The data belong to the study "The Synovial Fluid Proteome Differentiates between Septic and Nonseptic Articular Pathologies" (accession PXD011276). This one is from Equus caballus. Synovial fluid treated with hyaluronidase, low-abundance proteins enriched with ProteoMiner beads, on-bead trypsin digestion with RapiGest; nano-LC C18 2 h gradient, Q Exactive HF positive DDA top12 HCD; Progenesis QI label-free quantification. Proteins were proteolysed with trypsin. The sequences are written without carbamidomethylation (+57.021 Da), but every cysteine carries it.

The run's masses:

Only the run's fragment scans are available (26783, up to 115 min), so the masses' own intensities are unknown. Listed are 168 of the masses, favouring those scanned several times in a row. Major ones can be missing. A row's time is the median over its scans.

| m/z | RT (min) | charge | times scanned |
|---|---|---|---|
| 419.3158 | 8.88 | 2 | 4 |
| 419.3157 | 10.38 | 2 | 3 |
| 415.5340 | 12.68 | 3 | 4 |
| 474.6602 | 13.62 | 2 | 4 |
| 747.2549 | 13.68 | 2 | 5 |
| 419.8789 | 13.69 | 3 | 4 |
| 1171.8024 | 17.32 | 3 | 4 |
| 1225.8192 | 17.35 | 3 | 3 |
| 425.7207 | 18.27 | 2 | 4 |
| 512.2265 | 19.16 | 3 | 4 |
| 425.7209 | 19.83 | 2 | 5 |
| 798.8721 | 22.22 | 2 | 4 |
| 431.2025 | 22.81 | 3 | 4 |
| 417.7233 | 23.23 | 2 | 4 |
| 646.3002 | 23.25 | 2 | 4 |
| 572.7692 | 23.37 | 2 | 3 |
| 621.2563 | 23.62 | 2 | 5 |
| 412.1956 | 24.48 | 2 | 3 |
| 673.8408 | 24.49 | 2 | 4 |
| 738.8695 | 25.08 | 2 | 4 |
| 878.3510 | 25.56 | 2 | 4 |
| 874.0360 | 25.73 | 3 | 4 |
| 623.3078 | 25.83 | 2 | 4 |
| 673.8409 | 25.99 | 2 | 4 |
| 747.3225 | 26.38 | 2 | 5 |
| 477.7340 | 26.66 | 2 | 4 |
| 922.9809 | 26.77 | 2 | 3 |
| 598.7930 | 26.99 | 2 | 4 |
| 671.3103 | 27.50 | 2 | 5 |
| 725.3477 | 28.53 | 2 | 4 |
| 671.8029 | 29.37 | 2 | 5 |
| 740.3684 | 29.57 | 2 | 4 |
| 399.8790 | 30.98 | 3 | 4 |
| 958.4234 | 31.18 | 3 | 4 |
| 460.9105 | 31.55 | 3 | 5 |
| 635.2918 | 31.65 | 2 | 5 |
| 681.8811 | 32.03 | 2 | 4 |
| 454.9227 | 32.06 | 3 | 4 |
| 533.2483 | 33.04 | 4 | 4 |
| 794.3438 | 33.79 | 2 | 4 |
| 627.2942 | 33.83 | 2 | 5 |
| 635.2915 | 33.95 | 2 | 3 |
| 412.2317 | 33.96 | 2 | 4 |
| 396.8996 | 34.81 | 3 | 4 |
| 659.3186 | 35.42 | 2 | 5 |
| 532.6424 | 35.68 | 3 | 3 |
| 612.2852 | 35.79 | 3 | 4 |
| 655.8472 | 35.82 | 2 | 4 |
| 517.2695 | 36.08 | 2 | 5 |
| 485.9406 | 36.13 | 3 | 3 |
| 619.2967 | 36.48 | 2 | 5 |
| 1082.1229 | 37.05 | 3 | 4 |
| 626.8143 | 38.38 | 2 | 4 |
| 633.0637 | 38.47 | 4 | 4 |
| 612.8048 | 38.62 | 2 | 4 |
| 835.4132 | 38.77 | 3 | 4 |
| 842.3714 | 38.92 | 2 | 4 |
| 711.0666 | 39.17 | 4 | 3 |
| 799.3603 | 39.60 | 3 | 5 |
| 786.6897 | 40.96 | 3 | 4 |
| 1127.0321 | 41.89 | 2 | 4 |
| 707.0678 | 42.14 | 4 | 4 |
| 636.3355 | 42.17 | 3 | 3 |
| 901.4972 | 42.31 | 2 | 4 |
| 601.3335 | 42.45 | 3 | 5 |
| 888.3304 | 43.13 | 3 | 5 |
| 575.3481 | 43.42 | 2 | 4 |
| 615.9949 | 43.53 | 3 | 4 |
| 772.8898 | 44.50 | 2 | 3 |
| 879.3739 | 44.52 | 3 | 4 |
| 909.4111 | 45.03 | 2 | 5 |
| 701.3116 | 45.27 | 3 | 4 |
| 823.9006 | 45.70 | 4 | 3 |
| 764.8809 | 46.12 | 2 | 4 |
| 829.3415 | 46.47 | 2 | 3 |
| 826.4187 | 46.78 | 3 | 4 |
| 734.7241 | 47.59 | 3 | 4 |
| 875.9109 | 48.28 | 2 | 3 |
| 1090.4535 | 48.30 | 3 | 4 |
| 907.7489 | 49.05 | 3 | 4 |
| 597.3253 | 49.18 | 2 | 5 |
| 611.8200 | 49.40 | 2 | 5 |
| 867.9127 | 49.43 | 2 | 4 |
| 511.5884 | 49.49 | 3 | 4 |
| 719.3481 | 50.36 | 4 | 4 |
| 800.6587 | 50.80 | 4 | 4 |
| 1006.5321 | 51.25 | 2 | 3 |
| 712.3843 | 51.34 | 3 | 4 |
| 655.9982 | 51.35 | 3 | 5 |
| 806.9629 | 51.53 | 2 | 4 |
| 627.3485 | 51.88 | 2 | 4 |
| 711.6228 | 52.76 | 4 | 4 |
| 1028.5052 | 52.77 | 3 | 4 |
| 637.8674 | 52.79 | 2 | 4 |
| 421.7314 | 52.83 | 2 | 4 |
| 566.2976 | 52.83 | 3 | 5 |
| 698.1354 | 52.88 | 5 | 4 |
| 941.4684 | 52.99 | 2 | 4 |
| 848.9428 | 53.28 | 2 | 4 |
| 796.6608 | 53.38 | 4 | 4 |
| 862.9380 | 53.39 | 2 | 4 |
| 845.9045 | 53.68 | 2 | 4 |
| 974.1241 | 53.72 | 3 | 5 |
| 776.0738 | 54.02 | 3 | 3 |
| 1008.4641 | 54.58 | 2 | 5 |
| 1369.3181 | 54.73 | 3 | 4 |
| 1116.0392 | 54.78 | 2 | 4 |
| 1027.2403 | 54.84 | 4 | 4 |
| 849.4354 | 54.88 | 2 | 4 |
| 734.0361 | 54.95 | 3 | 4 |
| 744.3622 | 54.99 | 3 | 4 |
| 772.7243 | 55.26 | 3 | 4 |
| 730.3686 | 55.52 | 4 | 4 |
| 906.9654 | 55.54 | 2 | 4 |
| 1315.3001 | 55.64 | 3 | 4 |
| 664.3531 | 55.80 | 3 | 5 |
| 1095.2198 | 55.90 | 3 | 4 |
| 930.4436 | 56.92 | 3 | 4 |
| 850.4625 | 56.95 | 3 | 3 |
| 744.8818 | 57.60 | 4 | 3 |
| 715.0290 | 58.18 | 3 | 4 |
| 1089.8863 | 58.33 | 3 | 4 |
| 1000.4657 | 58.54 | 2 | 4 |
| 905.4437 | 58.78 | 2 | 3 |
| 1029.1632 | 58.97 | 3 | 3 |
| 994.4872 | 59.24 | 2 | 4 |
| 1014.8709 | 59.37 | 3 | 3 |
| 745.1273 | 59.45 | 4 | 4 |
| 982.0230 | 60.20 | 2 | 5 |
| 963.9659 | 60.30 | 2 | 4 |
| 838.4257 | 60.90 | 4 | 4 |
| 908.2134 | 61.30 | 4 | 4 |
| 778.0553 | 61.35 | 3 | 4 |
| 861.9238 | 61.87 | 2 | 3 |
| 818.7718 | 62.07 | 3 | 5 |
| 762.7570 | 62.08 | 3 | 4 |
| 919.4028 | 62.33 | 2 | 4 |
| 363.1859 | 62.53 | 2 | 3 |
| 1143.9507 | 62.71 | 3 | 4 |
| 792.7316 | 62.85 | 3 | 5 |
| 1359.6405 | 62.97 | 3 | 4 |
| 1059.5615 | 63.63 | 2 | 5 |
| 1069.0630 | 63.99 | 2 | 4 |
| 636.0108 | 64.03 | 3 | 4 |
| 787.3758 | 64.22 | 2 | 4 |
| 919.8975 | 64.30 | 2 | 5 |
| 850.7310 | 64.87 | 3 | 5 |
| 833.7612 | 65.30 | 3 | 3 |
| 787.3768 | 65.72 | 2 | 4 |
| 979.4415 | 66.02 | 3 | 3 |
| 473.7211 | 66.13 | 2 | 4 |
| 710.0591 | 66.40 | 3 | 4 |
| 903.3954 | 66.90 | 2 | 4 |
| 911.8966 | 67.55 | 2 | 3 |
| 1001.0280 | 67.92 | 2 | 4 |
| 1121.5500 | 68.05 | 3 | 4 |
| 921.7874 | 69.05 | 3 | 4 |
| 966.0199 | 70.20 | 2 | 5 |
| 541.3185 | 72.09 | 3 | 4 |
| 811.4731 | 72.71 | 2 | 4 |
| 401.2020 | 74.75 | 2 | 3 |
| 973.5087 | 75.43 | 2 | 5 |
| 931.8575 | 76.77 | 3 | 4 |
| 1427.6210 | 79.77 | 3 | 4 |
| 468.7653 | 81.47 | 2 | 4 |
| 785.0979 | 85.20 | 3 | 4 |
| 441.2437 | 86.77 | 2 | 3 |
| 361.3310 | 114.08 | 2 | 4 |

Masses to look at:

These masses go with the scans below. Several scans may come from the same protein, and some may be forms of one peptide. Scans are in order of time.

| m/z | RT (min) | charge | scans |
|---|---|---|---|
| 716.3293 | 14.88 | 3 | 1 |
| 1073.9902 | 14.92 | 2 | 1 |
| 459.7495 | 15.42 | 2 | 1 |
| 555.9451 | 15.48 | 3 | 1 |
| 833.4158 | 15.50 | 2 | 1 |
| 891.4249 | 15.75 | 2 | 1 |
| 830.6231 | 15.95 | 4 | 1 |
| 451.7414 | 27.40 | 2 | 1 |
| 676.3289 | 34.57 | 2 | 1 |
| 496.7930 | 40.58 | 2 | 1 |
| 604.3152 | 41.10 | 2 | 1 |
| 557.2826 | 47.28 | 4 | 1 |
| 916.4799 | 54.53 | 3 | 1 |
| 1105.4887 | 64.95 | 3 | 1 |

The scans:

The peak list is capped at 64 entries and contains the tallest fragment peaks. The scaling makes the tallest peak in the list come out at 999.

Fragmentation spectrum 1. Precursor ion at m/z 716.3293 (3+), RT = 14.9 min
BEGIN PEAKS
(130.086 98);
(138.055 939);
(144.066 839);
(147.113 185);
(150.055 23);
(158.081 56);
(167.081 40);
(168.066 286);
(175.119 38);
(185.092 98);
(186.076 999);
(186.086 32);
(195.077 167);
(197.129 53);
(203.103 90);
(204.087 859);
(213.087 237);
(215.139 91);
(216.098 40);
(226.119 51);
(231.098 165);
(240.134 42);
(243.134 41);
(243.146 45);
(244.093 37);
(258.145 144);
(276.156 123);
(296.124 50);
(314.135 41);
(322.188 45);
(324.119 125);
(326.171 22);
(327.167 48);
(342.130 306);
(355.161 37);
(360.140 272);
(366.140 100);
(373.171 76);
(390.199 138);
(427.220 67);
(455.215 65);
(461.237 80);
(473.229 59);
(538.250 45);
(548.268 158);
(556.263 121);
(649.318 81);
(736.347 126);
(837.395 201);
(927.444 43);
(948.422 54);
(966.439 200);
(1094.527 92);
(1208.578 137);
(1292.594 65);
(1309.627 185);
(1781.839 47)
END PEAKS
Peptide call: ETEITNKETSTSANEK with O-linked sugar of composition HexNAc1Hex1 (+365.132 Da) (unlocalised) (90%)
Peak annotations:
| m/z | ion |
|---|---|
| 147.113 | y1 |
| 276.156 | y2 |
| 390.199 | y3 |
| 461.237 | y4 |
| 548.268 | y5 |
| 649.318 | y6 |
| 736.347 | y7 |
| 837.395 | y8 |
| 966.439 | y9 |
| 1094.527 | y10 |
| 1208.578 | y11 |
| 1309.627 | y12 |
| 231.098 | b2 |
| 360.140 | b3 |
| 473.229 | b4 |
| 130.086 | y1-NH3 |
| 258.145 | y2-H2O |
| 373.171 | y3-NH3 |
| 948.422 | y9-H2O |
| 1292.594 | y12-NH3 |
| 213.087 | b2-H2O |
| 342.130 | b3-H2O |
| 455.215 | b4-H2O |
| 556.263 | b5-H2O |
| 927.444 | b8-H2O |
| 203.103 | a2 |
| 138.055 | oxonium HexNAc fragment |
| 144.066 | oxonium HexNAc fragment |
| 168.066 | oxonium HexNAc-2H2O |
| 186.076 | oxonium HexNAc-H2O |
| 204.087 | oxonium HexNAc |
| 366.140 | oxonium HexHexNAc |
| 1781.839 | Y0 |
| 186.086 | AN internal |
| 197.129 | IT-H2O internal |
| 215.139 | IT internal |
| 216.098 | TN internal |
| 243.134 | EI internal |
| 243.146 | NK internal |
| 244.093 | NE internal |

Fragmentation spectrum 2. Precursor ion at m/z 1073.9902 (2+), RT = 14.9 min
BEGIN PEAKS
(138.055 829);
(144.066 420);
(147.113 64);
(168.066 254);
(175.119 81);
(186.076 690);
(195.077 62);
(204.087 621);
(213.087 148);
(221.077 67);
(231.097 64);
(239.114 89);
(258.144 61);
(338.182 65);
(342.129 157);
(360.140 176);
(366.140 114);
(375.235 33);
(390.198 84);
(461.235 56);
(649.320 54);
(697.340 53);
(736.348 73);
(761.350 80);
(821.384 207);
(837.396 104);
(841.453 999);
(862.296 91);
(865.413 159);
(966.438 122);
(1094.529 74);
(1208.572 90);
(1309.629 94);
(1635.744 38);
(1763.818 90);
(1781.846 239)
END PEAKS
Peptide call: ETEITNKETSTSANEK with O-linked sugar of composition HexNAc1Hex1 (+365.132 Da) (unlocalised) (90%)
Peak annotations:
| m/z | ion |
|---|---|
| 147.113 | y1 |
| 390.198 | y3 |
| 461.235 | y4 |
| 649.320 | y6 |
| 736.348 | y7 |
| 837.396 | y8 |
| 966.438 | y9 |
| 1094.529 | y10 |
| 1208.572 | y11 |
| 1309.629 | y12 |
| 231.097 | b2 |
| 360.140 | b3 |
| 1635.744 | b15 |
| 258.144 | y2-H2O |
| 213.087 | b2-H2O |
| 342.129 | b3-H2O |
| 138.055 | oxonium HexNAc fragment |
| 144.066 | oxonium HexNAc fragment |
| 168.066 | oxonium HexNAc-2H2O |
| 186.076 | oxonium HexNAc-H2O |
| 204.087 | oxonium HexNAc |
| 366.140 | oxonium HexHexNAc |
| 1781.846 | Y0 |

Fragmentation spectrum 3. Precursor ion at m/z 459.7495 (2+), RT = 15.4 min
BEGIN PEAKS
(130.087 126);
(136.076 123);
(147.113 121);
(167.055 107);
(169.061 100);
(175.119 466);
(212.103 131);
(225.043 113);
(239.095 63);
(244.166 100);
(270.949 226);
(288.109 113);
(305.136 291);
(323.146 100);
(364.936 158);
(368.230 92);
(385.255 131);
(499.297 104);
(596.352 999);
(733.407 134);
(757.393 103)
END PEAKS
Peptide call: QGHPLNPR (99%)
Peak annotations:
| m/z | ion |
|---|---|
| 175.119 | y1 |
| 499.297 | y4 |
| 596.352 | y5 |
| 733.407 | y6 |
| 323.146 | b3 |
| 169.061 | b2-NH3 |
| 305.136 | b3-H2O |
| 212.103 | NP internal |

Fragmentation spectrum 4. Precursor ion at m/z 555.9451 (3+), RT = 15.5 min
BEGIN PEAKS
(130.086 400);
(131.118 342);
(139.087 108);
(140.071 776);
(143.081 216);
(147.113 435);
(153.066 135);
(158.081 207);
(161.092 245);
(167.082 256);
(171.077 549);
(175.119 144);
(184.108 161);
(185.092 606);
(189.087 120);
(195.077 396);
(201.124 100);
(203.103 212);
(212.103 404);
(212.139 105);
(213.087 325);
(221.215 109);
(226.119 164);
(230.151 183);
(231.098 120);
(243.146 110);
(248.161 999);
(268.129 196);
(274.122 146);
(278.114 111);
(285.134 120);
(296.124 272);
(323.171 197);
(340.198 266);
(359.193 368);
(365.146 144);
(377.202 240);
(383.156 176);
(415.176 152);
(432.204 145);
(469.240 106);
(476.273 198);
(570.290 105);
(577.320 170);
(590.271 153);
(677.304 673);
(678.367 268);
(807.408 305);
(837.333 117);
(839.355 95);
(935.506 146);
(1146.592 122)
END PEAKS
Peptide call: ETTSTPNKETTVETK (99%)
Peak annotations:
| m/z | ion |
|---|---|
| 147.113 | y1 |
| 248.161 | y2 |
| 377.202 | y3 |
| 476.273 | y4 |
| 577.320 | y5 |
| 678.367 | y6 |
| 807.408 | y7 |
| 935.506 | y8 |
| 1146.592 | y10 |
| 231.098 | b2 |
| 130.086 | y1-NH3 |
| 230.151 | y2-H2O |
| 359.193 | y3-H2O |
| 213.087 | b2-H2O |
| 203.103 | a2 |
| 340.198 | PNK internal |
| 469.240 | PNKE internal |
| 570.290 | PNKET internal |

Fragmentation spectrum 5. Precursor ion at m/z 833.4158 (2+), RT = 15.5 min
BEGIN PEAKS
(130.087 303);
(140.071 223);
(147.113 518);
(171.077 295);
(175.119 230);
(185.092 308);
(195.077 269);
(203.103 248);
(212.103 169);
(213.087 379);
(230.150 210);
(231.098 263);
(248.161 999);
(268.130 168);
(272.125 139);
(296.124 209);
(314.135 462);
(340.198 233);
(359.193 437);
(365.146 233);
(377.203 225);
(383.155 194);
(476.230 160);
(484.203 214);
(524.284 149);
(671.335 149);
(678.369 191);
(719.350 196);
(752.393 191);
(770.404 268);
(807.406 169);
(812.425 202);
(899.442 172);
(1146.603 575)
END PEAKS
Same neutral mass as scan 4, in a different charge state and at about the same time. Recurring here: scan 4's b2, y1, y2, y3, y6, y7 and y10.
Peptide call: ETTSTPNKETTVETK (99%)
Peak annotations:
| m/z | ion |
|---|---|
| 147.113 | y1 |
| 248.161 | y2 |
| 377.203 | y3 |
| 678.369 | y6 |
| 807.406 | y7 |
| 1146.603 | y10 |
| 231.098 | b2 |
| 130.087 | y1-NH3 |
| 230.150 | y2-H2O |
| 359.193 | y3-H2O |
| 213.087 | b2-H2O |
| 314.135 | b3-H2O |
| 203.103 | a2 |
| 212.103 | PN internal |
| 340.198 | PNK internal |
| 671.335 | PNKETT internal |

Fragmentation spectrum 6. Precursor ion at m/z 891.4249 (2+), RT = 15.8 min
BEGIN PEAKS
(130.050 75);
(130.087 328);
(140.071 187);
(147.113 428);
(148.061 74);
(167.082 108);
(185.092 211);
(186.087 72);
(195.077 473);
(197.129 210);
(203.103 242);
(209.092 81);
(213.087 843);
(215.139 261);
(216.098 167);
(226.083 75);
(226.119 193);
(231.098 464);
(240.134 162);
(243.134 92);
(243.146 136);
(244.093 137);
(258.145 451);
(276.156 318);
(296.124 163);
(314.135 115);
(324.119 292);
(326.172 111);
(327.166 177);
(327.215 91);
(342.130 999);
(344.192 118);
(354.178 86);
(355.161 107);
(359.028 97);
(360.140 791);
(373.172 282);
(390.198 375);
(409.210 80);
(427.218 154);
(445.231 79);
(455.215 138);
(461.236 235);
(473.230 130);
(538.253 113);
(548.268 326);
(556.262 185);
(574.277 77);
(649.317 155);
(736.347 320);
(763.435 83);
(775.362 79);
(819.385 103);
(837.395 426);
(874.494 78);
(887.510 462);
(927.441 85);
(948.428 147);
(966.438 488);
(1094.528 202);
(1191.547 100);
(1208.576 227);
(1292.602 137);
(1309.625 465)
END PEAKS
Peptide call: ETEITNKETSTSANEK (99%)
Peak annotations:
| m/z | ion |
|---|---|
| 147.113 | y1 |
| 276.156 | y2 |
| 390.198 | y3 |
| 461.236 | y4 |
| 548.268 | y5 |
| 649.317 | y6 |
| 736.347 | y7 |
| 837.395 | y8 |
| 966.438 | y9 |
| 1094.528 | y10 |
| 1208.576 | y11 |
| 1309.625 | y12 |
| 231.098 | b2 |
| 360.140 | b3 |
| 574.277 | b5 |
| 130.087 | y1-NH3 |
| 258.145 | y2-H2O |
| 373.172 | y3-NH3 |
| 819.385 | y8-H2O |
| 948.428 | y9-H2O |
| 1191.547 | y11-NH3 |
| 1292.602 | y12-NH3 |
| 213.087 | b2-H2O |
| 342.130 | b3-H2O |
| 455.215 | b4-H2O |
| 556.262 | b5-H2O |
| 927.441 | b8-H2O |
| 203.103 | a2 |
| 186.087 | AN internal |
| 197.129 | IT-H2O internal |
| 215.139 | IT internal |
| 216.098 | TN internal |
| 226.083 | NE-H2O internal |
| 243.134 | EI internal |
| 243.146 | NK internal |
| 244.093 | NE internal |
| 344.192 | TNK internal |
| 445.231 | TEIT internal |

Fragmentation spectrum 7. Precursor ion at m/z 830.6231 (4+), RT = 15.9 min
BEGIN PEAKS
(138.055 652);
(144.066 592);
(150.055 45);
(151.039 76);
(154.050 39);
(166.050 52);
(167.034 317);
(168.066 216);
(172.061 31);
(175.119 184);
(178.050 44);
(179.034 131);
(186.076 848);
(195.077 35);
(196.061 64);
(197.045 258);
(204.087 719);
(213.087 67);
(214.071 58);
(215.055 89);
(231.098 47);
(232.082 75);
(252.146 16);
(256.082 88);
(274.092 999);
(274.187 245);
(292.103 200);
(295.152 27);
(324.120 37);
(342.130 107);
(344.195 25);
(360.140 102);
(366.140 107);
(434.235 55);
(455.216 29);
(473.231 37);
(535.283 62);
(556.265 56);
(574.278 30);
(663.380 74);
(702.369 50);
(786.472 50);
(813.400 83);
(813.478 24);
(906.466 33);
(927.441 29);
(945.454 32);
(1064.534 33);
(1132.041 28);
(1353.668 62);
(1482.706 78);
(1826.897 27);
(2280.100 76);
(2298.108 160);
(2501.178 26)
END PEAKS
Peptide call: ETEITNKETSTSANEKTTSAR plus O-linked sugar of composition HexNAc2Hex2NeuAc1 (+1021.360 Da), site not determined (90%)
Peak annotations:
| m/z | ion |
|---|---|
| 175.119 | y1 |
| 434.235 | y4 |
| 535.283 | y5 |
| 663.380 | y6 |
| 906.466 | y8 |
| 1064.534 | y10 |
| 1353.668 | y13 |
| 1482.706 | y14 |
| 231.098 | b2 |
| 360.140 | b3 |
| 574.278 | b5 |
| 945.454 | b8 |
| 213.087 | b2-H2O |
| 342.130 | b3-H2O |
| 455.216 | b4-H2O |
| 556.265 | b5-H2O |
| 927.441 | b8-H2O |
| 138.055 | oxonium HexNAc fragment |
| 144.066 | oxonium HexNAc fragment |
| 168.066 | oxonium HexNAc-2H2O |
| 186.076 | oxonium HexNAc-H2O |
| 204.087 | oxonium HexNAc |
| 274.092 | oxonium NeuAc-H2O |
| 292.103 | oxonium NeuAc |
| 366.140 | oxonium HexHexNAc |
| 2298.108 | Y0 |
| 2501.178 | Y1 |
| 344.195 | TNK internal |

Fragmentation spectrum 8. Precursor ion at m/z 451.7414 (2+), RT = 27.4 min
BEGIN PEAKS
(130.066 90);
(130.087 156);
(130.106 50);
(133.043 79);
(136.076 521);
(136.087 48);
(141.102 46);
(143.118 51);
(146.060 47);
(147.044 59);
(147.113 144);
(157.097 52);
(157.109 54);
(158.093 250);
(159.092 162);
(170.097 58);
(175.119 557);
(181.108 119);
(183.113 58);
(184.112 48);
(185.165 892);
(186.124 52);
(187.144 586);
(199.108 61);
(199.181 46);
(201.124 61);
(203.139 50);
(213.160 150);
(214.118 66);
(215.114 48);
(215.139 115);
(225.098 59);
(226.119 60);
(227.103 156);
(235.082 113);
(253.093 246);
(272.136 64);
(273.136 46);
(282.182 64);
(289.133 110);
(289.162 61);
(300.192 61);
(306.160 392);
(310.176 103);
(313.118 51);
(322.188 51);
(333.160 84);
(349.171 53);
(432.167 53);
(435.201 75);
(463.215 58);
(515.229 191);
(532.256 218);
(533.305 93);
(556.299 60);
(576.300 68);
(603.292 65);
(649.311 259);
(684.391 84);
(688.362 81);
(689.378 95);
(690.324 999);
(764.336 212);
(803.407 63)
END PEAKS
Peptide call: VISAPEMR (99%)
Peak annotations:
| m/z | ion |
|---|---|
| 175.119 | y1 |
| 306.160 | y2 |
| 435.201 | y3 |
| 532.256 | y4 |
| 603.292 | y5 |
| 690.324 | y6 |
| 803.407 | y7 |
| 213.160 | b2 |
| 300.192 | b3 |
| 157.109 | y1-H2O |
| 158.093 | y1-NH3 |
| 289.133 | y2-NH3 |
| 515.229 | y4-NH3 |
| 282.182 | b3-H2O |
| 185.165 | a2 |
| 183.113 | IS-H2O internal |
| 199.108 | PE-CO internal |
| 201.124 | IS internal |
| 227.103 | PE internal |

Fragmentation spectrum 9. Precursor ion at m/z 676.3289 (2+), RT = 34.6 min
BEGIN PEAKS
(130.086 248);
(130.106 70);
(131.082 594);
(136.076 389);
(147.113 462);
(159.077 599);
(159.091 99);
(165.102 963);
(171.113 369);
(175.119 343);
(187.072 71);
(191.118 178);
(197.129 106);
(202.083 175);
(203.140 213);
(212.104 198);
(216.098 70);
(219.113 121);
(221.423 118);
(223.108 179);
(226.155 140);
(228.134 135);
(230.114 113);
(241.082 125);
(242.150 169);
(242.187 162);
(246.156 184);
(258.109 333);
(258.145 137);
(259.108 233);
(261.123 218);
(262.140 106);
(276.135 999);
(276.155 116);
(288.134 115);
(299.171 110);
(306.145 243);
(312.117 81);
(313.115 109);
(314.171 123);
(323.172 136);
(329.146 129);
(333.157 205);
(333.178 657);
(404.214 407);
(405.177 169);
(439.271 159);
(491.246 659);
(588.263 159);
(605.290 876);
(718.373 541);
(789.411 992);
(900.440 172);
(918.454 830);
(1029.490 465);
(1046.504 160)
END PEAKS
Peptide call: SAFQEALNSAGEK (99%)
Peak annotations:
| m/z | ion |
|---|---|
| 147.113 | y1 |
| 276.155 | y2 |
| 333.178 | y3 |
| 404.214 | y4 |
| 491.246 | y5 |
| 605.290 | y6 |
| 718.373 | y7 |
| 789.411 | y8 |
| 918.454 | y9 |
| 1046.504 | y10 |
| 159.077 | b2 |
| 306.145 | b3 |
| 130.086 | y1-NH3 |
| 258.145 | y2-H2O |
| 588.263 | y6-NH3 |
| 900.440 | y9-H2O |
| 1029.490 | y10-NH3 |
| 288.134 | b3-H2O |
| 131.082 | a2 |
| 187.072 | GE internal |
| 191.118 | AF-CO internal |
| 202.083 | NS internal |
| 216.098 | SAG internal |
| 219.113 | AF internal |
| 228.134 | LN internal |
| 230.114 | QE-CO internal |
| 258.109 | QE internal |
| 276.135 | FQ internal |
| 299.171 | ALN internal |
| 314.171 | EAL internal |
| 329.146 | QEA internal |
| 405.177 | FQE internal |

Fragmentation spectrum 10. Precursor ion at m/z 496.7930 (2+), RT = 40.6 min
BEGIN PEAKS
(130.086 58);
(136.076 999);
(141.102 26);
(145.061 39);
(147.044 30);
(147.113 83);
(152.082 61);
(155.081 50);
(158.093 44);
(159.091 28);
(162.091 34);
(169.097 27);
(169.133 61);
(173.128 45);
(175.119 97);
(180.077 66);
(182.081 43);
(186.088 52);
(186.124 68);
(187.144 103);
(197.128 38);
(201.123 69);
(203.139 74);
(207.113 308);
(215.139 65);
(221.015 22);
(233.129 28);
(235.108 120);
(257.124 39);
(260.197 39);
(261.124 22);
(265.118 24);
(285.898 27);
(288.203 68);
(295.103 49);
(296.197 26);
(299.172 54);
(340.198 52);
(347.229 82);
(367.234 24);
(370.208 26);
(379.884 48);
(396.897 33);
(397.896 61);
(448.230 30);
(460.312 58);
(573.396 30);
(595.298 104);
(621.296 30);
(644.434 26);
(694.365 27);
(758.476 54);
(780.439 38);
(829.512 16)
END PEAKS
Peptide call: YANALLSLK (99%)
Peak annotations:
| m/z | ion |
|---|---|
| 147.113 | y1 |
| 260.197 | y2 |
| 347.229 | y3 |
| 460.312 | y4 |
| 573.396 | y5 |
| 644.434 | y6 |
| 758.476 | y7 |
| 829.512 | y8 |
| 235.108 | b2 |
| 130.086 | y1-NH3 |
| 207.113 | a2 |
| 158.093 | AN-CO internal |
| 173.128 | LS-CO internal |
| 186.088 | AN internal |
| 201.123 | LS internal |
| 257.124 | ANA internal |
| 299.172 | NAL internal |
| 370.208 | ANAL internal |
| 136.076 | imm. Y |

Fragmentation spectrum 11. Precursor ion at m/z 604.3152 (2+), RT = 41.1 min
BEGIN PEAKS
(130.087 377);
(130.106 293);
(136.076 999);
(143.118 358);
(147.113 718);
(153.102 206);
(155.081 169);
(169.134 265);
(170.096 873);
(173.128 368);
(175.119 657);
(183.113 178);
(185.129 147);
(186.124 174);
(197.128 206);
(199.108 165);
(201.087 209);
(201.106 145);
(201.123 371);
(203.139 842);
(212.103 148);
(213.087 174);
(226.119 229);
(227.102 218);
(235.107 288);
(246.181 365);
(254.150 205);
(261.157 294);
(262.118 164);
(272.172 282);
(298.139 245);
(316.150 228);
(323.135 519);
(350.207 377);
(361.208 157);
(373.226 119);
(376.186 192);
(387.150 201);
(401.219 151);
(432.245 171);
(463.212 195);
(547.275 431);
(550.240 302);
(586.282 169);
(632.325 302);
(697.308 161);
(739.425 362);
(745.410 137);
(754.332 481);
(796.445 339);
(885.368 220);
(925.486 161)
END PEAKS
Peptide call: LSDFIAEADVK (99%)
Peak annotations:
| m/z | ion |
|---|---|
| 147.113 | y1 |
| 246.181 | y2 |
| 361.208 | y3 |
| 432.245 | y4 |
| 632.325 | y6 |
| 745.410 | y7 |
| 201.123 | b2 |
| 316.150 | b3 |
| 130.087 | y1-NH3 |
| 183.113 | b2-H2O |
| 298.139 | b3-H2O |
| 173.128 | a2 |
| 376.186 | DFI internal |
| 387.150 | AEAD internal |

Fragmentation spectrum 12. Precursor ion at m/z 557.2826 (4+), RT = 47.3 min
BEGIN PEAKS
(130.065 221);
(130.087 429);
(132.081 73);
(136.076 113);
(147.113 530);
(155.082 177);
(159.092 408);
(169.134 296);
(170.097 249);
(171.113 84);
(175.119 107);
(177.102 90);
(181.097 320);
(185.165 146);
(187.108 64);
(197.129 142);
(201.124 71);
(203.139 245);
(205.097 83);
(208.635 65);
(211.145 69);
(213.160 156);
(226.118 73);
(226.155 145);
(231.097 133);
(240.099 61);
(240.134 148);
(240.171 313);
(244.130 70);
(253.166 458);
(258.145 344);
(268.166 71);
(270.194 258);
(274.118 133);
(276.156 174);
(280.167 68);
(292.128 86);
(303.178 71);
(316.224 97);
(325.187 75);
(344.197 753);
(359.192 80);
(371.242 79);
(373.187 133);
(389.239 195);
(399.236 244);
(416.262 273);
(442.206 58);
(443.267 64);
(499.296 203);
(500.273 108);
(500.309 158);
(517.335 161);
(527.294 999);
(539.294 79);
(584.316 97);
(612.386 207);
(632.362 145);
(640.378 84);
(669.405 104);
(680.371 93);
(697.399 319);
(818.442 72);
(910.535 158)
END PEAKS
Peptide call: no confident match

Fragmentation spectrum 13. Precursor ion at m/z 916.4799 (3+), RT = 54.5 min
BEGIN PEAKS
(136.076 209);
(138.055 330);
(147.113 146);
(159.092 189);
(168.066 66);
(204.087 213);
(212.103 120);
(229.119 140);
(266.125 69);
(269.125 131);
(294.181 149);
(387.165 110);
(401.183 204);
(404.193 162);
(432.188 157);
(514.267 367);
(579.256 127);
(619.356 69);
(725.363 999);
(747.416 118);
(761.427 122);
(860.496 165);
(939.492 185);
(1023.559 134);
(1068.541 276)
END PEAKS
Peptide call: VPTAIHQLYLDSNNIETIPNGYFK (90%)
Peak annotations:
| m/z | ion |
|---|---|
| 147.113 | y1 |
| 294.181 | y2 |
| 514.267 | y4 |
| 725.363 | y6 |
| 939.492 | y8 |
| 1068.541 | y9 |
| 619.356 | b6 |
| 747.416 | b7 |
| 860.496 | b8 |
| 1023.559 | b9 |
| 212.103 | PN internal |
| 229.119 | LD internal |
| 266.125 | HQ internal |
| 269.125 | PNG internal |
| 432.188 | PNGY internal |
| 579.256 | PNGYF internal |
| 136.076 | imm. Y |

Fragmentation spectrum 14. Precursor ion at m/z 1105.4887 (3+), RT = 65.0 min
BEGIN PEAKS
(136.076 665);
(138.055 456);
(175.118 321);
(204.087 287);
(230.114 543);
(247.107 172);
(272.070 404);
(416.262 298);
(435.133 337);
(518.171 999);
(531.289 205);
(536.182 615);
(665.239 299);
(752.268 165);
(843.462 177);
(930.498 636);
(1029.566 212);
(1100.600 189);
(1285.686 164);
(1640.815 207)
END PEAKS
Peptide call: CQ[Ammonia-loss]YTFSVASPSESSCPEEGQAVSAIQDLQR (40%)
Peak annotations:
| m/z | ion |
|---|---|
| 175.118 | y1 |
| 416.262 | y3 |
| 531.289 | y4 |
| 843.462 | y7 |
| 930.498 | y8 |
| 1029.566 | y9 |
| 1100.600 | y10 |
| 1285.686 | y12 |
| 1640.815 | y15 |
| 272.070 | b2 |
| 435.133 | b3 |
| 536.182 | b4 |
| 518.171 | b4-H2O |
| 665.239 | b5-H2O |
| 752.268 | b6-H2O |
| 136.076 | imm. Y |

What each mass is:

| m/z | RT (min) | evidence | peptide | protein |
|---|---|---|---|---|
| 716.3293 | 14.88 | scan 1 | ETEITNKETSTSANEK and O-linked sugar of composition HexNAc1Hex1 (+365.132 Da), position not fixed by the fragments | Uncharacterized protein (A0A9L0TEW1) |
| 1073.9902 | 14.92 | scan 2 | ETEITNKETSTSANEK with O-linked sugar of composition HexNAc1Hex1 (+365.132 Da) (unlocalised) | Uncharacterized protein (A0A9L0TEW1) |
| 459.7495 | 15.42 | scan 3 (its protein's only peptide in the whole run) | QGHPLNPR | TONSL (rests on one peptide) |
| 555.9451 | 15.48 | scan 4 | ETTSTPNKETTVETK | Uncharacterized protein (A0A9L0TEW1) |
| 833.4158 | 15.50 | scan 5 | ETTSTPNKETTVETK | Uncharacterized protein (A0A9L0TEW1) |
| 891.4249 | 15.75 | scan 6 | ETEITNKETSTSANEK | Uncharacterized protein (A0A9L0TEW1) |
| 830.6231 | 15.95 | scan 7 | ETEITNKETSTSANEKTTSAR plus O-linked sugar of composition HexNAc2Hex2NeuAc1 (+1021.360 Da), site not determined | Uncharacterized protein (A0A9L0TEW1) |
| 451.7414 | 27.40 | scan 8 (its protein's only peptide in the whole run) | VISAPEMR | IGFBP5 (rests on one peptide) |
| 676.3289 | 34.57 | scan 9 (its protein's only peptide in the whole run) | SAFQEALNSAGEK | TXN (rests on one peptide) |
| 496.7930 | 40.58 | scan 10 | YANALLSLK | IQGAP2 |
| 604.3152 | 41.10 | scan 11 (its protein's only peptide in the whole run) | LSDFIAEADVK | AIG1-type G domain-containing protein (A0A3Q2GW83) (rests on one peptide) |
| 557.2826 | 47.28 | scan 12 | unknown | - |
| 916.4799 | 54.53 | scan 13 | VPTAIHQLYLDSNNIETIPNGYFK | PRELP |
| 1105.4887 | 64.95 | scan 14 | CQ[Ammonia-loss]YTFSVASPSESSCPEEGQAVSAIQDLQR (only a guess) | MYOC, if the peptide is right |

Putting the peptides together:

- Scans 1, 2, 4, 5, 6 and 7: 3 peptides of Uncharacterized protein (A0A9L0TEW1). These scans cover residues 181-216 of its 333 residues.